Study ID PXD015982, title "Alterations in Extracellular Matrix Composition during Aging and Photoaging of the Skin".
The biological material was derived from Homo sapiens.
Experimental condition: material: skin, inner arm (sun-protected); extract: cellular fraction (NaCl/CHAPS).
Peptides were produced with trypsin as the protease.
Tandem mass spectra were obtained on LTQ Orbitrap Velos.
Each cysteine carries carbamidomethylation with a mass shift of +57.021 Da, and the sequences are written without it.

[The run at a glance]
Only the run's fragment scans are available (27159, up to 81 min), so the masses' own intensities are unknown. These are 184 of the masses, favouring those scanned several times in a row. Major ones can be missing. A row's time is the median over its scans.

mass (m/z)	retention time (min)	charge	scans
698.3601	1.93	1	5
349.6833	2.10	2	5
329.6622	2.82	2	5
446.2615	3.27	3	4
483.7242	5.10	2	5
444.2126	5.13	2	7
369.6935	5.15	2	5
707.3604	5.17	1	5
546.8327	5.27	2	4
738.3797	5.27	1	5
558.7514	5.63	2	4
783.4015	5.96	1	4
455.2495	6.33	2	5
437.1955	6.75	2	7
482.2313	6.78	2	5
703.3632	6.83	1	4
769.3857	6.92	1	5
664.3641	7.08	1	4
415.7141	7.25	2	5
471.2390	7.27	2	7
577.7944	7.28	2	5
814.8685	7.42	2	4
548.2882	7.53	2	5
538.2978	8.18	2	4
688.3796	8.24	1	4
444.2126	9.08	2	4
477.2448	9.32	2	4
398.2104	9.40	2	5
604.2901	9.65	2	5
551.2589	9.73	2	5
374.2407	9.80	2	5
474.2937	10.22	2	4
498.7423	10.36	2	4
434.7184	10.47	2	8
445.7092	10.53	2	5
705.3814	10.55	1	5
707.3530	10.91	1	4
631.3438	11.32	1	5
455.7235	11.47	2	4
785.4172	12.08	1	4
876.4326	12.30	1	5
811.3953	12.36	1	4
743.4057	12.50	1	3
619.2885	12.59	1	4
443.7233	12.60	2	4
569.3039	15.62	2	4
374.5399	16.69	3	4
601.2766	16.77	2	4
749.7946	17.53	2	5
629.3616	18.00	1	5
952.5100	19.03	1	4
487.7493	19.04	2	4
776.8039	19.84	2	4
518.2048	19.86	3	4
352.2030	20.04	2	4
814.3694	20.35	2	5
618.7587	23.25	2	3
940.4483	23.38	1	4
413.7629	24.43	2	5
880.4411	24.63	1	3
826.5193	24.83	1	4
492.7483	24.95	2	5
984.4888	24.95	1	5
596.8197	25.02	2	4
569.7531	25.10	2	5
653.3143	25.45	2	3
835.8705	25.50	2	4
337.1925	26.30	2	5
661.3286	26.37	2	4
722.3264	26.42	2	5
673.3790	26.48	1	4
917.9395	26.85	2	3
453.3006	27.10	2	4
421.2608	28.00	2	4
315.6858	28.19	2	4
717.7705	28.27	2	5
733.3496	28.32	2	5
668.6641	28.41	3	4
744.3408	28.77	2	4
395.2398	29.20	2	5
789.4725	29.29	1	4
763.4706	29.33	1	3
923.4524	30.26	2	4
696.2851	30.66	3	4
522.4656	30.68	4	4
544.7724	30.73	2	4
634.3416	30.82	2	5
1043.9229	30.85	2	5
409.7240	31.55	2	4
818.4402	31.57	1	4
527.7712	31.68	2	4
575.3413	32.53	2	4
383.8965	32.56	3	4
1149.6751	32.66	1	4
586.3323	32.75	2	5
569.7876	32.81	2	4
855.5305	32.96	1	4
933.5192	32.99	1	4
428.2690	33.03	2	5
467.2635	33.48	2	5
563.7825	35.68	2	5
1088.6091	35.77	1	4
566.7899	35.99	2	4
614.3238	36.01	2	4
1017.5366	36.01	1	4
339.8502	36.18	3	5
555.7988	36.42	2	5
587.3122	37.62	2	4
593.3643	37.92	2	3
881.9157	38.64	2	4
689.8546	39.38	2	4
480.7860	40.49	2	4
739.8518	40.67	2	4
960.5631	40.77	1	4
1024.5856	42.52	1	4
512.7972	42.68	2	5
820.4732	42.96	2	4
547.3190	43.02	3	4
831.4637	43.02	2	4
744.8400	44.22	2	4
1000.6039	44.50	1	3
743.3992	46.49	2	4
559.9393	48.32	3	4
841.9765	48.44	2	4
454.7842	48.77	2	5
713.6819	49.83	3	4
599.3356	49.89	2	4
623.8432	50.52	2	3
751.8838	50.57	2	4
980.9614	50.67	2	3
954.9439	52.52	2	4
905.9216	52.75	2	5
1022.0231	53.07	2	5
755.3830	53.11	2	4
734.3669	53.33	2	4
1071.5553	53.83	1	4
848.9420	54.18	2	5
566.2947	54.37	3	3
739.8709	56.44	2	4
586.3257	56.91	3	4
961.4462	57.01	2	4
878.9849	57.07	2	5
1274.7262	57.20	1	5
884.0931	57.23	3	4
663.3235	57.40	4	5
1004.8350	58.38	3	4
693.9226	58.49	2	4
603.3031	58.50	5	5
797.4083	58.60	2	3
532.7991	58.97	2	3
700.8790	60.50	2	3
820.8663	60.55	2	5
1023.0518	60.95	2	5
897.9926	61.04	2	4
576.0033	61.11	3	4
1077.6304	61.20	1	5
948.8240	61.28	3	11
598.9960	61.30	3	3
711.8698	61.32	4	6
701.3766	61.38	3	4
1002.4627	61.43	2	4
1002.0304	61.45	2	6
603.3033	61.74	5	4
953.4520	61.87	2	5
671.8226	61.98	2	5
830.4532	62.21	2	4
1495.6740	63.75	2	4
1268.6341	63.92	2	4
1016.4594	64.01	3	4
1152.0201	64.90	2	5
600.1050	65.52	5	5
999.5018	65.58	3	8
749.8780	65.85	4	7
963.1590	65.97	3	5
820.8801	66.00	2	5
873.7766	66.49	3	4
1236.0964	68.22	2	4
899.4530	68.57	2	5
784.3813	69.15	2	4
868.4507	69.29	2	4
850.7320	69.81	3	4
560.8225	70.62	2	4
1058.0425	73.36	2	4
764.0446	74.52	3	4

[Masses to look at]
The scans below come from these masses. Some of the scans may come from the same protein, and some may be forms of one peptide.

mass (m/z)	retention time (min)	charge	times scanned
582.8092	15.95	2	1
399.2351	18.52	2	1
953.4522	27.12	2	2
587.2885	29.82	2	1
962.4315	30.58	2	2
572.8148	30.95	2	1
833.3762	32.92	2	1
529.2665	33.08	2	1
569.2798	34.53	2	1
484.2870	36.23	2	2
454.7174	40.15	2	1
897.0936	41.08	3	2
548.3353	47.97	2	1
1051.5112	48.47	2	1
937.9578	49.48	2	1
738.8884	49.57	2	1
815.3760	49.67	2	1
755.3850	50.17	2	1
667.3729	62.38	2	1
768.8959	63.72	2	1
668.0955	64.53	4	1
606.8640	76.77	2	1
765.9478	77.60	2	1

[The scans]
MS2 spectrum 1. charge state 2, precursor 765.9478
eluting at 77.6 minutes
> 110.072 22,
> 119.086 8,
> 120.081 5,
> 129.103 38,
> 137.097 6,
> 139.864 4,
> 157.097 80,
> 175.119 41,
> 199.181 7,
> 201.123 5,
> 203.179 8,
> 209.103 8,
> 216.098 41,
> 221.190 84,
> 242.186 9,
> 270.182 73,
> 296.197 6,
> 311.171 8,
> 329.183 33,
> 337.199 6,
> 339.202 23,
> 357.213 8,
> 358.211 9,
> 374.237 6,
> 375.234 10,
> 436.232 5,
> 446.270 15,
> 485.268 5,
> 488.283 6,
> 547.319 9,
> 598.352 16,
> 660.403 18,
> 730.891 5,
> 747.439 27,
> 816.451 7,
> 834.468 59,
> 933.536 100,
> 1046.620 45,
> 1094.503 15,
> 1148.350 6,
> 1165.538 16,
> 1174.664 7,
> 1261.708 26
Fragment matches:
ion	m/z
y1 +R	175.12
y3 +SL	375.23
y4 +A	446.27
y5 +T	547.32
y6 +I	660.40
y7 +S	747.44
y8 +S	834.47
y9 +V	933.54
y10 +I	1046.62
y11 +Q	1174.66
y12 +S	1261.71
b1 +[+43.0058]-L	157.10
b2 +I	270.18
b3 +S	357.21
b4 +Q	485.27
b5 +I	598.35
y3-NH3	358.21
y8-H2O	816.45
b3-H2O	339.20
a1	129.10
a2	242.19
int IS	201.12
int SQ	216.10
int ISQ-H2O	311.17
int ISQ	329.18
First choice: [+43.0058]-LISQIVSSITASLR
Assignment confidence: 85%
Other contenders: anything else (15%)
Protein: Tubulin alpha-1B chain (TUBA1B, P68363) (or a close relative)

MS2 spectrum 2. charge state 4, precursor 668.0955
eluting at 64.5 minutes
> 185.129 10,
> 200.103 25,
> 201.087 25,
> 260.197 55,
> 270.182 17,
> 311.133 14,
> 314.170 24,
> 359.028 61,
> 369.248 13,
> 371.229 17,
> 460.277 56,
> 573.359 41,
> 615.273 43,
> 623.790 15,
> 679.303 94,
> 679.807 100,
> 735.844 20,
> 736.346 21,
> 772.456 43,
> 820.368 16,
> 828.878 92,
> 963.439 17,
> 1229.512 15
Fragment matches:
ion	m/z
y2 +LK	260.20
y4 +AE	460.28
y5 +I	573.36
y7 +AQ	772.46
b3 +KLE	371.23
b9	963.44
b11^2+ +HE	615.27
b12^2+ +Q	679.30
b13^2+ +I	735.84
b15^2+ +AD	828.88
b15-NH3^2+	820.37
int IA	185.13
int QA	200.10
int AE	201.09
int IAE	314.17
b12^2+ M+1	679.81
b13^2+ M+1	736.35
First choice: KLEGDASDFHEQIADLQAQIAELK
Assignment confidence: 90%
Protein: Myosin-11 (MYH11, P35749)

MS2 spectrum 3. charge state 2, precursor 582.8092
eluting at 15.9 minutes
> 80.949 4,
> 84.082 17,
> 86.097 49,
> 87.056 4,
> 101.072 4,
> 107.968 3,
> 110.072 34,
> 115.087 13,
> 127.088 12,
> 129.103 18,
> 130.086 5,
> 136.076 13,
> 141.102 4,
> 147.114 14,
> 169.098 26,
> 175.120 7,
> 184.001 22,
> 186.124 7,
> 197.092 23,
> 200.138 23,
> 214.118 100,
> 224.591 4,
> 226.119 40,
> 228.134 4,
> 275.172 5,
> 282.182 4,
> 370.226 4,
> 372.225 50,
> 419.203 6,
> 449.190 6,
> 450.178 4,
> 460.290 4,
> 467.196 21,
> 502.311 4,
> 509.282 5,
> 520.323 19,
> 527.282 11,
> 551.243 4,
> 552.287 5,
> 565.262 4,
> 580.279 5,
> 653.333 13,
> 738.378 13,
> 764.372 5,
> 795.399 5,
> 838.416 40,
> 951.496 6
Fragment matches:
ion	m/z
y1 +K	147.11
y2 +Q	275.17
y3 +P	372.23
y4 +H	509.28
y6 +GS	653.33
y8 +GQ	838.42
y9 +I	951.50
b2 +VN	214.12
y1-H2O	129.10
y1-NH3	130.09
y7-NH3	764.37
b2-NH3	197.09
b6-NH3	552.29
a2	186.12
int NI-CO	200.14
int PQ	226.12
int NI	228.13
immonium K-NH3	84.08
immonium L/I	86.10
immonium N	87.06
immonium Q	101.07
immonium H	110.07
First choice: VNIGQGSHPQK
Assignment confidence: 99%
Protein: Filamin-B (FLNB, O75369)

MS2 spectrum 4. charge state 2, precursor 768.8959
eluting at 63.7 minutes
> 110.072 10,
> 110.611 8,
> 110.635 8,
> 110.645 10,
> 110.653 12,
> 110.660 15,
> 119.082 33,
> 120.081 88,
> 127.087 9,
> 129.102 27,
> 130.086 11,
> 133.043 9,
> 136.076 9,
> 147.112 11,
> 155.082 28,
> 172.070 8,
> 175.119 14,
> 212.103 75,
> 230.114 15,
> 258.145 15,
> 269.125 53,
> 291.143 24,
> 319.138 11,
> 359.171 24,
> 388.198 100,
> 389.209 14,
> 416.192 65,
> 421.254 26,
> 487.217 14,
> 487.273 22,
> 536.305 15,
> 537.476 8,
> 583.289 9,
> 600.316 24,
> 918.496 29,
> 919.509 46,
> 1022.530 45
Fragment matches: -
First choice: no confident match

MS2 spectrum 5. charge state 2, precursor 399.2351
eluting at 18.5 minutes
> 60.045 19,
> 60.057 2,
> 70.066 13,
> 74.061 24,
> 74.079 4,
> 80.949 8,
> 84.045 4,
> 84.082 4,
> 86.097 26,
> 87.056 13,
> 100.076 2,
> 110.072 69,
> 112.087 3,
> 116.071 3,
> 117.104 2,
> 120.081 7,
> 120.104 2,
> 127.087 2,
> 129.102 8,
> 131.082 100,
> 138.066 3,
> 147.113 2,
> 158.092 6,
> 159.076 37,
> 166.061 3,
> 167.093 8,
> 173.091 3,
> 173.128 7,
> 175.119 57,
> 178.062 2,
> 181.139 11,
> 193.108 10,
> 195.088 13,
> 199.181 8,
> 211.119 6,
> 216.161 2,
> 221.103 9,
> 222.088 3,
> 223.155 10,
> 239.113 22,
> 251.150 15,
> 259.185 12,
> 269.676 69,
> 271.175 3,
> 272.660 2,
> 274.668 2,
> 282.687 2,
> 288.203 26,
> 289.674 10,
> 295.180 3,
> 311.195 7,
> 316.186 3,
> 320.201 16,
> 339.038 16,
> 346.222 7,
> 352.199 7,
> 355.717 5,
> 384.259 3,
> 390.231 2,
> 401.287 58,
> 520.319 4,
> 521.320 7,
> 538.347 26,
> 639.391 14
Fragment matches:
ion	m/z
y1 +R	175.12
y2 +L	288.20
y3 +L	401.29
y4 +H	538.35
y4^2+	269.68
y5 +T	639.39
y5^2+	320.20
y6^2+ +A	355.72
b2 +SA	159.08
y1-NH3	158.09
y2-NH3	271.18
y3-NH3	384.26
y4-NH3	521.32
y5-H2O^2+	311.20
a1	60.05
a2	131.08
precursor-H2O^2+	390.23
int AT	173.09
int TH-CO	211.12
int TH-H2O	221.10
int HL-CO	223.16
int TH	239.11
int HL	251.15
int THL	352.20
immonium T	74.06
immonium L/I	86.10
immonium H	110.07
immonium R-NH3	112.09
First choice: SATHLLR
Assignment confidence: 99%
Protein: Annexin A8-like protein 1 (ANXA8L1, Q5VT79) (or a close relative)

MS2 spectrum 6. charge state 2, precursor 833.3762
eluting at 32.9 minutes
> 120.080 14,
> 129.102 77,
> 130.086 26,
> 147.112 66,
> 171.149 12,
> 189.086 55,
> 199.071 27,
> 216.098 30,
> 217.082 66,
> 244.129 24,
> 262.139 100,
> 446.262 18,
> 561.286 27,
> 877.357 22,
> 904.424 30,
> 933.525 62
Fragment matches:
ion	m/z
y1 +K	147.11
y2 +D	262.14
y4 +AL	446.26
y5 +D	561.29
y8 +DLD	904.42
b2 +DT	217.08
b8	877.36
y1-H2O	129.10
y1-NH3	130.09
y2-H2O	244.13
b2-H2O	199.07
a2	189.09
int SQ	216.10
First choice: DTSQSDKDLDDALDK
Assignment confidence: 99%
Protein: Calpastatin (CAST, P20810)

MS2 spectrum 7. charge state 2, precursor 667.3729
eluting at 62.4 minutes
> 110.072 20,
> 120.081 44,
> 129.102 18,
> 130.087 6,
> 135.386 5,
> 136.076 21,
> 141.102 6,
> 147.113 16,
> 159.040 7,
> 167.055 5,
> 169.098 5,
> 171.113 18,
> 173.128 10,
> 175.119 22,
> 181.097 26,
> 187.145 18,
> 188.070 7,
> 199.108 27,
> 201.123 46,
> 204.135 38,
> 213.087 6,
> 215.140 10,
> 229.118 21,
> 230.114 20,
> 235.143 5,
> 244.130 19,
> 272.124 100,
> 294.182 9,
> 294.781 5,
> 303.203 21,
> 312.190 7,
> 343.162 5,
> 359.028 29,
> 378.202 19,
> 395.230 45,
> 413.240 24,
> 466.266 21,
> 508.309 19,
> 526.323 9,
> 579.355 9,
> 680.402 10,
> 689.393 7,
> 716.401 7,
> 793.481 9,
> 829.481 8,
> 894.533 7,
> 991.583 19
Fragment matches:
ion	m/z
y1 +K	147.11
y2 +G	204.14
y3 +V	303.20
y4 +Y	466.27
y5 +L	579.36
y6 +T	680.40
y7 +L	793.48
y8 +T	894.53
y9 +P	991.58
b1 +[+43.0058]-D	159.04
b2 +I	272.12
b3 +A	343.16
y1-H2O	129.10
y1-NH3	130.09
a2	244.13
int PTL-H2O	294.18
int PTL	312.19
int TLY	378.20
int PTLT	413.24
int PTLTL	526.32
immonium Y	136.08
First choice: [+43.0058]-DIAPTLTLYVGK
Assignment confidence: 85%
Other contenders: anything else (15%)
Protein: Haptoglobin (HP, P00738) (or a close relative)

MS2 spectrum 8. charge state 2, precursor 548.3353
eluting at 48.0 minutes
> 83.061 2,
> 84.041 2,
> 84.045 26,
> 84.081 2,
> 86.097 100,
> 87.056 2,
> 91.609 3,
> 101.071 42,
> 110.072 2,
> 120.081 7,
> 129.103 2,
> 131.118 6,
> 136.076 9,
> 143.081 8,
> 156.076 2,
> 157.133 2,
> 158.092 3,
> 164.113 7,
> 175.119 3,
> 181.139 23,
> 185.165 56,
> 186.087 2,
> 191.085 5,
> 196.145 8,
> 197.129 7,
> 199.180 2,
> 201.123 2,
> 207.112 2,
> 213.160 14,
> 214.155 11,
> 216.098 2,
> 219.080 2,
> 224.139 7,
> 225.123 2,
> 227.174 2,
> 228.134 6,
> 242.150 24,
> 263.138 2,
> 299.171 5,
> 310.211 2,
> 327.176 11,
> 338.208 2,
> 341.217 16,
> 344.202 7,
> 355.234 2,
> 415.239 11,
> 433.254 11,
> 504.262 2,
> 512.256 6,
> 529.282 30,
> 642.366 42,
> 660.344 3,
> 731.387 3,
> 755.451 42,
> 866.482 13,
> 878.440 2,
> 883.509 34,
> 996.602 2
Fragment matches:
ion	m/z
y1 +R	175.12
y5	642.37
y6 +L	755.45
y7 +Q	883.51
y8 +I	996.60
b2 +VI	213.16
b3 +Q	341.22
b6^2+ +LVR	355.23
y1-NH3	158.09
y7-NH3	866.48
y7-H2O^2+	433.25
a2	185.17
int IQ-CO	214.16
int IQ	242.15
immonium Q-NH3	84.05
immonium L/I	86.10
immonium Q	101.07
First choice: VIQLVRDPR
Assignment confidence: 98%
Protein: Carbohydrate sulfotransferase 1 (CHST1, O43916) (or a close relative)

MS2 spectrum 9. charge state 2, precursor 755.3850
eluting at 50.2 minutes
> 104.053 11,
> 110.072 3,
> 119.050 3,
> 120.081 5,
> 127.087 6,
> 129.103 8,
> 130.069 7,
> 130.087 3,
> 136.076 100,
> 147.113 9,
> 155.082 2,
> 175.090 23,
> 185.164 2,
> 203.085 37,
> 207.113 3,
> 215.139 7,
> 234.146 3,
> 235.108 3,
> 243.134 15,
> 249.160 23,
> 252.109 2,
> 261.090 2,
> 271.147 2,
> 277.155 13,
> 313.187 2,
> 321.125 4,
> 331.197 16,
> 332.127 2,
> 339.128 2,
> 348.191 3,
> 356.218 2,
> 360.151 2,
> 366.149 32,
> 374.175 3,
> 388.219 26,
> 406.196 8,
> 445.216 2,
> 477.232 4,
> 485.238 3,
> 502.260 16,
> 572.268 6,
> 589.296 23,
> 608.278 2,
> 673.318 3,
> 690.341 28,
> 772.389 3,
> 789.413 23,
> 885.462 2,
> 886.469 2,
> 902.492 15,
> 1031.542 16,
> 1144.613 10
Fragment matches:
ion	m/z
y1 +K	147.11
y2 +S	234.15
y3 +P	331.20
y4 +G	388.22
y5 +N	502.26
y6 +S	589.30
y7 +T	690.34
y8 +V	789.41
y9 +I	902.49
y10 +E	1031.54
y11 +L	1144.61
b2 +MA	203.09
b3 +Y	366.15
b5 +LE	608.28
y1-H2O	129.10
y1-NH3	130.09
y3-H2O	313.19
y5-NH3	485.24
y6-NH3	572.27
y7-NH3	673.32
y8-NH3	772.39
y9-NH3	885.46
a2	175.09
int GP-CO	127.09
int GP	155.08
int AY-CO	207.11
int LE-CO	215.14
int AY	235.11
int LE	243.13
int YL-CO	249.16
int YL	277.16
int AYL	348.19
int LEI	356.22
int TSNG	360.15
int YLE	406.20
int AYLE	477.23
immonium M	104.05
immonium Y	136.08
y9-NH3 M+1	886.47
First choice: MAYLEIVTSNGPSK
Assignment confidence: 99%
Protein: Chymase (CMA1, P23946)

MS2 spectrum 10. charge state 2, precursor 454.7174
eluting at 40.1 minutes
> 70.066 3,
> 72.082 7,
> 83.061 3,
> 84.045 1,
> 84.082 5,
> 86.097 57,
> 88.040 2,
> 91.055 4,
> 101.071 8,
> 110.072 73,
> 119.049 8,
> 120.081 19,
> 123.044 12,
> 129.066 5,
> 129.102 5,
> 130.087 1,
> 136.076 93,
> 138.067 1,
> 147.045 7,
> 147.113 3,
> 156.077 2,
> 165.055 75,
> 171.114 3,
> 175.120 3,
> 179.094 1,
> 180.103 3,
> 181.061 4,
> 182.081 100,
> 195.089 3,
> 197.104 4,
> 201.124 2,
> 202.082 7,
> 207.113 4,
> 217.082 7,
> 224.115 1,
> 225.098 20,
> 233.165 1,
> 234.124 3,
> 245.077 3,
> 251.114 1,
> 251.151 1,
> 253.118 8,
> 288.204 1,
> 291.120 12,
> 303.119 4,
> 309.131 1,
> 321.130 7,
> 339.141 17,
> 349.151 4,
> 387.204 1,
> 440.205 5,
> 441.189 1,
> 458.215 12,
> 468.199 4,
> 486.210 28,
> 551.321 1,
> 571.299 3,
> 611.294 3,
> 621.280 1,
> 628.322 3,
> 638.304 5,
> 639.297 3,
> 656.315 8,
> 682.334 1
Fragment matches:
ion	m/z
y1 +Y	182.08
y2 +A	253.12
b2 +HS	225.10
b3 +N	339.14
b4 +F	486.21
b6 +LG	656.32
b3-H2O	321.13
b4-H2O	468.20
b6-H2O	638.30
a2	197.10
a4	458.22
a6	628.32
int GA-CO	101.07
int GA	129.07
int LG	171.11
int SN	202.08
int SNF	349.15
immonium L/I	86.10
immonium H	110.07
immonium F	120.08
immonium Y	136.08
First choice: HSNFLGAY
Assignment confidence: 95%
Protein: Laminin subunit beta-2 (LAMB2, P55268)

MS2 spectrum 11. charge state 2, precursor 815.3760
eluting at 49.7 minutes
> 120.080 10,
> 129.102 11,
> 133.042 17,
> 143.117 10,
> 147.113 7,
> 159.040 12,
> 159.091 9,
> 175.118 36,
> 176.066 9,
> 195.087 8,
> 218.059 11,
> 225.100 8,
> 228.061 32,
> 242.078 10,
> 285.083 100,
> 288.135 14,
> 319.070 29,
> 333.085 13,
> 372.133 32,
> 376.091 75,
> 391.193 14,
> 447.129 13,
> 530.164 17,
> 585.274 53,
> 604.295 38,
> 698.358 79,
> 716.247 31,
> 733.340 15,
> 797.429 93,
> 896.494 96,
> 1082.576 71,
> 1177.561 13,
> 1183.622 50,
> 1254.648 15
Fragment matches:
ion	m/z
y1 +R	175.12
y3 +SE	391.19
y5 +GH	585.27
y6 +L	698.36
y7 +V	797.43
y8 +V	896.49
y9 +W	1082.58
y10 +T	1183.62
y11 +A	1254.65
b1 +[+43.0058]-D	159.04
b2 +C	319.07
b3 +G	376.09
b4 +A	447.13
b5-H2O	530.16
b6-H2O	716.25
int GH	195.09
int CG	218.06
int HS	225.10
int TW	288.14
immonium C(cam)	133.04
immonium W	159.09
First choice: [+43.0058]-DCGATWVVLGHSER
Assignment confidence: 90%
Protein: Triosephosphate isomerase (TPI1, P60174)

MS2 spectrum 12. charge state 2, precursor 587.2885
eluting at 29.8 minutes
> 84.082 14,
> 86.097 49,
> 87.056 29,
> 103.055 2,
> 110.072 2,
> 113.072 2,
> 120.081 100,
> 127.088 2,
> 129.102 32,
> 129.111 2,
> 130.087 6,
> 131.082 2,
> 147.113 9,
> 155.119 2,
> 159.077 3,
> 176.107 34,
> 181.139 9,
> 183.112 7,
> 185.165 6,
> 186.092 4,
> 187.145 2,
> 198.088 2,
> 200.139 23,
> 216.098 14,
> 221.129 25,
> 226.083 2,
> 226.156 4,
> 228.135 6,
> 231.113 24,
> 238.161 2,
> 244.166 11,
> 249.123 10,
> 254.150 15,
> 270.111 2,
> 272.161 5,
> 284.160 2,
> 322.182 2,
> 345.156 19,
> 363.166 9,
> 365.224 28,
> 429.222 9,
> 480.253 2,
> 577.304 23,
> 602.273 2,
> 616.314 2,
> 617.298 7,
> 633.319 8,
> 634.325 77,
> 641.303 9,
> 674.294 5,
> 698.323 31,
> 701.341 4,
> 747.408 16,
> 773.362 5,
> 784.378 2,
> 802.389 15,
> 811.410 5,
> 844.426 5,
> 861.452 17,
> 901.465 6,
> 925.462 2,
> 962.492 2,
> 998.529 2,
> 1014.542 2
Fragment matches:
ion	m/z
y1 +R[+6.0201]	181.14
y3 +TM[+15.9949]	429.22
y5 +PD	641.30
y6 +G	698.32
y7 +I	811.41
b2 +FT	249.12
b3 +N	363.17
y3-CH4SO	365.22
y4-CH4SO	480.25
y5-CH4SO	577.30
y6-CH4SO	634.33
y7-CH4SO	747.41
y8-CH4SO	861.45
b2-H2O	231.11
b3-H2O	345.16
a2	221.13
int GPD	270.11
immonium L/I	86.10
immonium N	87.06
immonium F	120.08
First choice: FTNIGPDTM[+15.9949]R[+6.0201]
Assignment confidence: 98%
Protein: Fibronectin (FN1, P02751)

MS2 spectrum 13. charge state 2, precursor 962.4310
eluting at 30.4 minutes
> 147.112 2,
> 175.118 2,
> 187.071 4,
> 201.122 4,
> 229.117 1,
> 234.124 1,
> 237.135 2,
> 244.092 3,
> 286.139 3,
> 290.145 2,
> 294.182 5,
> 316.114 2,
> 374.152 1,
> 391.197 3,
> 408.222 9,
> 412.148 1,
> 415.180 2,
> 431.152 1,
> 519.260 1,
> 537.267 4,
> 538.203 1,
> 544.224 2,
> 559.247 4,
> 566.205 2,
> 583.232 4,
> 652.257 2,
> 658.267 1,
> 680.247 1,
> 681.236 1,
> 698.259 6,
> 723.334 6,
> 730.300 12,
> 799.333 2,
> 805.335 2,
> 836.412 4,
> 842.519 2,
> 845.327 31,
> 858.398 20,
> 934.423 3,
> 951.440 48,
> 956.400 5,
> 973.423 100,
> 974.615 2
Fragment matches:
ion	m/z
y1 +K	147.11
y7	836.41
y8 +D	951.44
y12^2+	723.33
b8	973.42
y8-NH3	934.42
int ID-CO	201.12
int ID	229.12
int NYI	391.20
First choice: MIM[+15.9949]SSYLMDSNYIDPK
Assignment confidence: 40%
Other contenders: M[+15.9949]IMSSYLMDSNYIDPK (10%); anything else (50%)
Protein: Homeobox protein Hox-C4 (HOXC4, P09017), if the peptide is right

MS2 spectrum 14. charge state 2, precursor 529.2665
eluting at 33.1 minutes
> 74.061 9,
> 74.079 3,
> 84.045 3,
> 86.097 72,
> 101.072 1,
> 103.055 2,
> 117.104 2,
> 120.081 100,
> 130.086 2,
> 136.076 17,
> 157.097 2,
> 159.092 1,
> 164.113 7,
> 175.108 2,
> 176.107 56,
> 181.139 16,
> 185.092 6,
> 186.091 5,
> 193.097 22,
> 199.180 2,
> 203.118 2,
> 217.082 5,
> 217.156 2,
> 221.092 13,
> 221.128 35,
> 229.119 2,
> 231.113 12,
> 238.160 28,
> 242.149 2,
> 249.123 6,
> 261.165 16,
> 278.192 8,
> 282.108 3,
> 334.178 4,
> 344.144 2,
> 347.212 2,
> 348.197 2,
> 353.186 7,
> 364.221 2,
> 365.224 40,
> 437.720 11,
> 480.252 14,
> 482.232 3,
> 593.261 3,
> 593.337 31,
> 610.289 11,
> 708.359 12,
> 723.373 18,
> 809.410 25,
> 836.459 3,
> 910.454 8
Fragment matches:
ion	m/z
y1 +R[+6.0201]	181.14
y2 +P	278.19
y3 +S	365.22
y4 +D	480.25
y5 +L	593.34
y6 +D	708.36
y7 +T	809.41
y8 +T	910.45
b2 +FT	249.12
y1-NH3	164.11
y2-NH3	261.17
y3-H2O	347.21
y3-NH3	348.20
b2-H2O	231.11
a2	221.13
int SP-CO	157.10
int SP	185.09
int TD	217.08
int DL	229.12
int DLD	344.14
immonium T	74.06
immonium L/I	86.10
immonium F	120.08
First choice: FTTDLDSPR[+6.0201]
Assignment confidence: 99%
Protein: Tenascin (TNC, P24821)

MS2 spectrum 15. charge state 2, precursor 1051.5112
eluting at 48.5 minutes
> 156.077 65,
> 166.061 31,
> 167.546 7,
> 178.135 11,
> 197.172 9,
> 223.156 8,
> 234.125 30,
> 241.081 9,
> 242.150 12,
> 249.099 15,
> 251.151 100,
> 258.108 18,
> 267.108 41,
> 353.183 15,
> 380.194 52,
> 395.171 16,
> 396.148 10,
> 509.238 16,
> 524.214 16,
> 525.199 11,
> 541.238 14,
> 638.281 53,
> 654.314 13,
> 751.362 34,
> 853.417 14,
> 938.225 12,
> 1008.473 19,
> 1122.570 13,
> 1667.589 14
Fragment matches:
ion	m/z
y1 +H	156.08
y4 +QEQ	541.24
y5 +I	654.31
y7 +AQ	853.42
b2 +LH	251.15
b3 +E	380.19
b4 +E	509.24
b5 +E	638.28
b6 +I	751.36
b8 +QE	1008.47
y2-NH3	267.11
y3-H2O	395.17
y3-NH3	396.15
y4-NH3	524.21
a2	223.16
int IQ	242.15
int QE	258.11
int HEEE	525.20
First choice: LHEEEIQELQAQIQEQH
Assignment confidence: 99%
Protein: Vimentin (VIM, P08670)

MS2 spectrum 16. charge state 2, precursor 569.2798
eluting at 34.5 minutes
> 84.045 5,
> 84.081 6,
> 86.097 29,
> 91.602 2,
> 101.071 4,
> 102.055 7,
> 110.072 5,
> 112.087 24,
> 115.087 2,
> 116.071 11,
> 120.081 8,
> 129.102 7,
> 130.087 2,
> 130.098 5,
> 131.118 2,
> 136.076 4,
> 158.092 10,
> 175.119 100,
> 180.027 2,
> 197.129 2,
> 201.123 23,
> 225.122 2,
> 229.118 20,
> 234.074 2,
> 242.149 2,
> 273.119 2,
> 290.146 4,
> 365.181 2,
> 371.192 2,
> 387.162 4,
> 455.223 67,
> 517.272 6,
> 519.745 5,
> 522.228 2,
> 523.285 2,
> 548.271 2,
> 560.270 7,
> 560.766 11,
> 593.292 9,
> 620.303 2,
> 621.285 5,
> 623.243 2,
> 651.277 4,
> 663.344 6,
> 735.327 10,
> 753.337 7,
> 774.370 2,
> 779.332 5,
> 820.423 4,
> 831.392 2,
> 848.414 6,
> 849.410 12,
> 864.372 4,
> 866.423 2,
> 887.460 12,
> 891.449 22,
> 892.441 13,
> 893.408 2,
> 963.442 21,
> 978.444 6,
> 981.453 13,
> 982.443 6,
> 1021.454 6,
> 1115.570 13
Fragment matches:
ion	m/z
y1 +R	175.12
y2 +D	290.15
y4 +LN	517.27
y7^2+ +LQE[+21.9819]	455.22
y8^2+ +E	519.75
b2 +VE	229.12
b5 +LQE[+21.9819]	621.29
b7 +LN	848.41
b8 +D	963.44
y1-NH3	158.09
y2-NH3	273.12
y3-NH3	387.16
y5-NH3	651.28
y6-NH3	779.33
y8-NH3	1021.45
b7-NH3	831.39
a2	201.12
a5	593.29
a7	820.42
precursor-H2O^2+	560.27
precursor-NH3^2+	560.77
int LQ	242.15
int ELQ	371.19
immonium E-H2O	84.05
immonium L/I	86.10
immonium Q	101.07
immonium E	102.06
immonium R-NH3	112.09
First choice: VELQELNDR, carrying a sodium ion in place of a proton (+21.982 Da) at an undetermined site
Assignment confidence: 90%
Protein: Vimentin (VIM, P08670) (or a close relative)

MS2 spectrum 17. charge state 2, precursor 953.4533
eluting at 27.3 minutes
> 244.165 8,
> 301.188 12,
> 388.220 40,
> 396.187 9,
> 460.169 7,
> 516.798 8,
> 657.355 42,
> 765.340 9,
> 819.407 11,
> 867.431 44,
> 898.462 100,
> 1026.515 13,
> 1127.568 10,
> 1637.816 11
Fragment matches:
ion	m/z
y2 +PK	244.17
y3 +G	301.19
y4 +S	388.22
y7 +P[+15.9949]GV	657.36
y10 +PGS	898.46
y12 +GA	1026.52
y13 +T	1127.57
y20^2+	867.43
int P[+15.9949]GPAG	396.19
First choice: DGPP[+15.9949]GPAGNTGAPGSP[+15.9949]GVSGPK
Assignment confidence: 35%
Other contenders: anything else (65%)
Protein: Collagen alpha-1(III) chain (COL3A1, P02461), if the peptide is right

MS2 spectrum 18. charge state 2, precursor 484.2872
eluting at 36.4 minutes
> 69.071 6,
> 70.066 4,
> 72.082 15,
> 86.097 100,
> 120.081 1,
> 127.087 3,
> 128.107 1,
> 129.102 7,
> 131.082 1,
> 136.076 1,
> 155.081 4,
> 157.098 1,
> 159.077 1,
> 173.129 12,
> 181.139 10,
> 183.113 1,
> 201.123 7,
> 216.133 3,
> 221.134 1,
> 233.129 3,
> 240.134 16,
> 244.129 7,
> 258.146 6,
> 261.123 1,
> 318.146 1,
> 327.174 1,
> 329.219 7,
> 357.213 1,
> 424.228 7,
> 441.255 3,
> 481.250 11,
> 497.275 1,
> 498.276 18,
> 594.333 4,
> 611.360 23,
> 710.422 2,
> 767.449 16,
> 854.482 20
Fragment matches:
ion	m/z
y7	767.45
y8 +S	854.48
b2 +LS	201.12
b5 +PAQ	497.28
b6 +P	594.33
y1-H2O	129.10
b2-H2O	183.11
a2	173.13
immonium P	70.07
immonium L/I	86.10
First choice: LSPAQPARK
Assignment confidence: 35%
Other contenders: anything else (65%)
Protein: Putative protein FAM47C (FAM47C, Q5HY64), if the peptide is right

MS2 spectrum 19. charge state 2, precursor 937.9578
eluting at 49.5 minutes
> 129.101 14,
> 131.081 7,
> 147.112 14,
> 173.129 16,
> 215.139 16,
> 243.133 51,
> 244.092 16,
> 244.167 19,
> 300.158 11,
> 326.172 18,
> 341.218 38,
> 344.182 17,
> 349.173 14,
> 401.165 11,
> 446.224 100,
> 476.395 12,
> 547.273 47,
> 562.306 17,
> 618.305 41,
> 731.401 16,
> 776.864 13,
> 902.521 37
Fragment matches:
ion	m/z
y1 +K	147.11
y3 +SD	349.17
y4 +P	446.22
y5 +T	547.27
y6 +A	618.31
y7 +L	731.40
b2 +IE	243.13
b3 +T	344.18
y1-H2O	129.10
b3-H2O	326.17
a2	215.14
int NE	244.09
int TPSD	401.17
First choice: IETVNESWNALATPSDK
Assignment confidence: 99%
Protein: Cytoplasmic aconitate hydratase (ACO1, P21399)

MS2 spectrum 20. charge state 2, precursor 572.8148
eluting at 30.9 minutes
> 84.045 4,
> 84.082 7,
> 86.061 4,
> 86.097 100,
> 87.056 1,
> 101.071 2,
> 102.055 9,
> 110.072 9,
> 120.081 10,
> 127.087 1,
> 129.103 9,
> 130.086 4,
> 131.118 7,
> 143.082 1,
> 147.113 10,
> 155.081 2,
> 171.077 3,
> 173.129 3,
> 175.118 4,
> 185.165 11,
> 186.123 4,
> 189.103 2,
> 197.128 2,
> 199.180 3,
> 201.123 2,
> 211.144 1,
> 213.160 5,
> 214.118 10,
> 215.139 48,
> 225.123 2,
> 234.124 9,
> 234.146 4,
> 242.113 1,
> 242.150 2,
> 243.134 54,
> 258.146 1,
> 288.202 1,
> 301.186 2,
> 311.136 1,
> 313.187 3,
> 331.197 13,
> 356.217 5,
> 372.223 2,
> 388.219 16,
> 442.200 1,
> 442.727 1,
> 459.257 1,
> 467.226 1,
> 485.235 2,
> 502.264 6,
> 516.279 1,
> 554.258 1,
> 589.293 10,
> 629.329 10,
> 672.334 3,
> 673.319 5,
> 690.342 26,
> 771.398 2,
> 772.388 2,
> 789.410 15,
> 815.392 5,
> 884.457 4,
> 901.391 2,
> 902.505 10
Against scan 9, this peptide measures about 365.14 Da lighter. Shared peaks include scan 9's y1, y2, y3, y4, y5, y6, y7 and y8. Shifted by that mass: that scan's b5 to 243.13 (b2 here).
Fragment matches:
ion	m/z
y1 +K	147.11
y2 +S	234.15
y3 +P	331.20
y4 +G	388.22
y5 +N	502.26
y6 +S	589.29
y7 +T	690.34
y8 +V	789.41
b2 +LE	243.13
b3 +I	356.22
y1-H2O	129.10
y1-NH3	130.09
y3-H2O	313.19
y5-NH3	485.24
y7-H2O	672.33
y7-NH3	673.32
y8-H2O	771.40
y8-NH3	772.39
b2-H2O	225.12
a2	215.14
int GP-CO	127.09
int GP	155.08
int VT-CO	173.13
int IV-CO	185.17
int VT	201.12
int IV	213.16
int GPS	242.11
immonium E-H2O	84.05
immonium K-NH3	84.08
immonium L/I	86.10
immonium N	87.06
immonium E	102.06
First choice: LEIVTSNGPSK
Assignment confidence: 99%
Protein: Chymase (CMA1, P23946)

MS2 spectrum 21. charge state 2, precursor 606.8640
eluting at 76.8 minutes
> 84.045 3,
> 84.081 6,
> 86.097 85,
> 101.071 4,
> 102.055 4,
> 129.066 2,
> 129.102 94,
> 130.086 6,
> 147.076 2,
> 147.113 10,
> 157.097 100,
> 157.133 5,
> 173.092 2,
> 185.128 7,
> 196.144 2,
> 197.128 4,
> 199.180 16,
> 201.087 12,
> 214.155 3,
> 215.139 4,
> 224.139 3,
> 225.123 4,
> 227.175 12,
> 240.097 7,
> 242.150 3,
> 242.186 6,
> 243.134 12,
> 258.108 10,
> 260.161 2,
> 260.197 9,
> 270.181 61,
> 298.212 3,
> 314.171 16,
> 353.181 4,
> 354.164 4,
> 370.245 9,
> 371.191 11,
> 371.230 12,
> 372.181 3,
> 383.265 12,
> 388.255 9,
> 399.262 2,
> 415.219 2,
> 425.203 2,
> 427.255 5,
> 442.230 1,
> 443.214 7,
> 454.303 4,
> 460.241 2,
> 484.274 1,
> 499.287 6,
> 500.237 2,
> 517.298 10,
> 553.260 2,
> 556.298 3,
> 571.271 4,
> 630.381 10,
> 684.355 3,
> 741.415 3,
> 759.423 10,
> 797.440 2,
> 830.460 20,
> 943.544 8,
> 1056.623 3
Fragment matches:
ion	m/z
y1 +K	147.11
y2 +L	260.20
y3 +Q	388.26
y4 +E	517.30
y5 +L	630.38
y6 +E	759.42
y7 +A	830.46
y8 +L	943.54
y9 +L	1056.62
b1 +[+43.0058]-I	157.10
b2 +L	270.18
b3 +L	383.27
b4 +A	454.30
y1-NH3	130.09
y3-H2O	370.25
y3-NH3	371.23
y4-H2O	499.29
y6-H2O	741.42
a1	129.10
a2	242.19
int LA-CO	157.13
int AE-CO	173.09
int LA	185.13
int LL-CO	199.18
int AE	201.09
int QL-CO	214.16
int EL-CO	215.14
int EL-H2O	225.12
int LL	227.18
int EQ-H2O	240.10
int QL	242.15
int EL	243.13
int EQ	258.11
int LLA	298.21
int LAE	314.17
int LEQ-H2O	353.18
int LEQ	371.19
int LLAE	427.26
int AELE	443.21
int LEQL	484.27
int ELEQ	500.24
immonium E-H2O	84.05
immonium K-NH3	84.08
immonium L/I	86.10
immonium Q	101.07
immonium E	102.06
First choice: [+43.0058]-ILLAELEQLK
Assignment confidence: 90%
Protein: Vimentin (VIM, P08670)

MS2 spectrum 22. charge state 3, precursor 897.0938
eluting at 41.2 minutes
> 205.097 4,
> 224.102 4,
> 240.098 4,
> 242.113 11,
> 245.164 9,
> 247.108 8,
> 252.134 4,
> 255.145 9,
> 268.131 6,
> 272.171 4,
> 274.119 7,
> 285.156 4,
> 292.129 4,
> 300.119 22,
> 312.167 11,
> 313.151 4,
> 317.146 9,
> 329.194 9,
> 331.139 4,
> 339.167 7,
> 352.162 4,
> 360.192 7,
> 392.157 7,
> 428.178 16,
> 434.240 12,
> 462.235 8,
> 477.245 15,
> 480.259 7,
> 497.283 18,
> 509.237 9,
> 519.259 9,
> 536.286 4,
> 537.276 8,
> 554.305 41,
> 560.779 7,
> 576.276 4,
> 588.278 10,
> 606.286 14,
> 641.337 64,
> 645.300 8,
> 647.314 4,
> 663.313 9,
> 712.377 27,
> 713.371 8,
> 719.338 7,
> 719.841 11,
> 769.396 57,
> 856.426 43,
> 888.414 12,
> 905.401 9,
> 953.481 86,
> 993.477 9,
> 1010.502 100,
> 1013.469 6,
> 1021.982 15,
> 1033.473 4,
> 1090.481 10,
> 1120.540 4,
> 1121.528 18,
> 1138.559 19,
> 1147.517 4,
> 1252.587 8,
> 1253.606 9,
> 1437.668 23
Fragment matches:
ion	m/z
y2 +PR	272.17
y3 +G	329.19
y5 +PA	497.28
y6 +G	554.31
y7 +S	641.34
y8 +A	712.38
y9 +G	769.40
y10 +S	856.43
y11 +P	953.48
y11^2+	477.25
y12 +G	1010.50
y13 +Q	1138.56
y16 +P[+15.9949]GE	1437.67
y16^2+	719.34
y20^2+	888.41
y23^2+ +PP[+15.9949]G	1021.98
b2 +GF	205.10
b3 +S	292.13
b5 +GL	462.24
b7 +QG	647.31
b14	1252.59
y2-NH3	255.15
y3-NH3	312.17
y5-NH3	480.26
y6-NH3	537.28
y13-H2O	1120.54
y13-NH3	1121.53
y13-H2O^2+	560.78
y23-NH3^2+	1013.47
b3-H2O	274.12
b4-H2O	331.14
b11-H2O	993.48
a5	434.24
int PGS-H2O	224.10
int PGS	242.11
int GPP	252.13
int GPP[+15.9949]	268.13
int P[+15.9949]GE	300.12
int PSGA	313.15
int PPGS	339.17
int P[+15.9949]GEQ	428.18
int P[+15.9949]GPPGS	509.24
int PP[+15.9949]GPPG	519.26
y16^2+ M+1	719.84
First choice: GFSGLQGPP[+15.9949]GPPGSP[+15.9949]GEQGPSGASGPAGPR
Assignment confidence: 45%
Other contenders: GFSGLQGPPGPP[+15.9949]GSP[+15.9949]GEQGPSGASGPAGPR (15%); anything else (40%)
Protein: Collagen alpha-1(I) chain (COL1A1, P02452), if the peptide is right

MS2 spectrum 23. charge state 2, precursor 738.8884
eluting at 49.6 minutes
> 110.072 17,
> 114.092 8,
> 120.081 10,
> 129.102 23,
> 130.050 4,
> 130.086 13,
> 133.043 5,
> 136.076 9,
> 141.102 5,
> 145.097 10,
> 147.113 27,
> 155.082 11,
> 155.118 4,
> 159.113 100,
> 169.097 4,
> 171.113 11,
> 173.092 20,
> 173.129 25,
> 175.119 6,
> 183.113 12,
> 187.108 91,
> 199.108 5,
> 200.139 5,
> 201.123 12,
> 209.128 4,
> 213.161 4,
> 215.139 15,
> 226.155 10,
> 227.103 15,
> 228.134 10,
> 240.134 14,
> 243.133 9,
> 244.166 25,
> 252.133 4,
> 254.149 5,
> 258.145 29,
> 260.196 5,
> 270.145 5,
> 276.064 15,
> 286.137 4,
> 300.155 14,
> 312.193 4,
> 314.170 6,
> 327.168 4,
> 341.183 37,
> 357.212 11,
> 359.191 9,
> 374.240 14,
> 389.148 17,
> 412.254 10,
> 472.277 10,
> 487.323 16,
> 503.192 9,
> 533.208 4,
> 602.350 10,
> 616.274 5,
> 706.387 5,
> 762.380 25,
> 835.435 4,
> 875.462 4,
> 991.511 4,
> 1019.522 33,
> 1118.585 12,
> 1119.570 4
Fragment matches:
ion	m/z
y1 +K	147.11
y2 +L	260.20
y3 +N	374.24
y4 +L	487.32
y5 +D	602.35
y6 +C	762.38
y7 +I	875.46
y9 +GS	1019.52
y10 +V	1118.59
b2 +SV	187.11
b3 +A	258.15
b4 +T	359.19
y1-H2O	129.10
y1-NH3	130.09
y3-NH3	357.21
b2-H2O	169.10
b3-H2O	240.13
b4-H2O	341.18
a2	159.11
int AT-CO	145.10
int AT-H2O	155.08
int VA	171.11
int AT	173.09
int TV-CO	173.13
int TV-H2O	183.11
int LN-CO	200.14
int TV	201.12
int LN	228.13
int CD	276.06
int ICD	389.15
int CDLN	503.19
immonium C(cam)	133.04
First choice: SVATVGSICDLNLK
Assignment confidence: 99%
Protein: Filamin-B (FLNB, O75369)

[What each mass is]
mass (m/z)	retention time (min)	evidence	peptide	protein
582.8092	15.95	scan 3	VNIGQGSHPQK	FLNB
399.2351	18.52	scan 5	SATHLLR	ANXA8L1 (or a close relative)
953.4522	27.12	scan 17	DGPP[+15.9949]GPAGNTGAPGSP[+15.9949]GVSGPK (only a guess)	COL3A1, if the peptide is right
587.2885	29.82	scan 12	FTNIGPDTM[+15.9949]R[+6.0201]	FN1
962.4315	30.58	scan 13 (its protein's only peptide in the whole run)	MIM[+15.9949]SSYLMDSNYIDPK (only a guess)	HOXC4, if the peptide is right (rests on one peptide)
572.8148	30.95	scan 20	LEIVTSNGPSK	CMA1
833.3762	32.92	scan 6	DTSQSDKDLDDALDK	CAST
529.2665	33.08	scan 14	FTTDLDSPR[+6.0201]	TNC
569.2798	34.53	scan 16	VELQELNDR and a sodium ion in place of a proton (+21.982 Da), position not fixed by the fragments	VIM (or a close relative)
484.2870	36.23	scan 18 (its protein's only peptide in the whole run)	LSPAQPARK (only a guess)	FAM47C, if the peptide is right (rests on one peptide)
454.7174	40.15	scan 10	HSNFLGAY	LAMB2
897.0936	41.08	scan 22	GFSGLQGPP[+15.9949]GPPGSP[+15.9949]GEQGPSGASGPAGPR (only a guess)	COL1A1, if the peptide is right
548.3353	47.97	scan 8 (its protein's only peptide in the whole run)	VIQLVRDPR	CHST1 (or a close relative) (rests on one peptide)
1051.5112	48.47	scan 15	LHEEEIQELQAQIQEQH	VIM
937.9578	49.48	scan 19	IETVNESWNALATPSDK	ACO1
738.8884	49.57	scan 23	SVATVGSICDLNLK	FLNB
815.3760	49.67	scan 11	[+43.0058]-DCGATWVVLGHSER	TPI1
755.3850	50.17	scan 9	MAYLEIVTSNGPSK	CMA1
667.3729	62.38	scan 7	[+43.0058]-DIAPTLTLYVGK	HP (or a close relative)
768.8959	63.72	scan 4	no label	-
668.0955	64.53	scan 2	KLEGDASDFHEQIADLQAQIAELK	MYH11
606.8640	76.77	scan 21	[+43.0058]-ILLAELEQLK	VIM
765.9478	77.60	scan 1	[+43.0058]-LISQIVSSITASLR	TUBA1B (or a close relative)

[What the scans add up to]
- Scans 3 and 23: 2 peptides of Filamin-B (FLNB, O75369). These scans cover residues 734-744 and 2107-2120 of its 2602 residues.
- Scans 9 and 20: 2 peptides of Chymase (CMA1, P23946). These scans cover residues 36-49 of its 247 residues.
- Scans 15, 16 and 21: 3 peptides of Vimentin (VIM, P08670). These scans cover residues 105-113, 130-139 and 237-253 of its 466 residues. 1 of the peptides could also come from a close relative.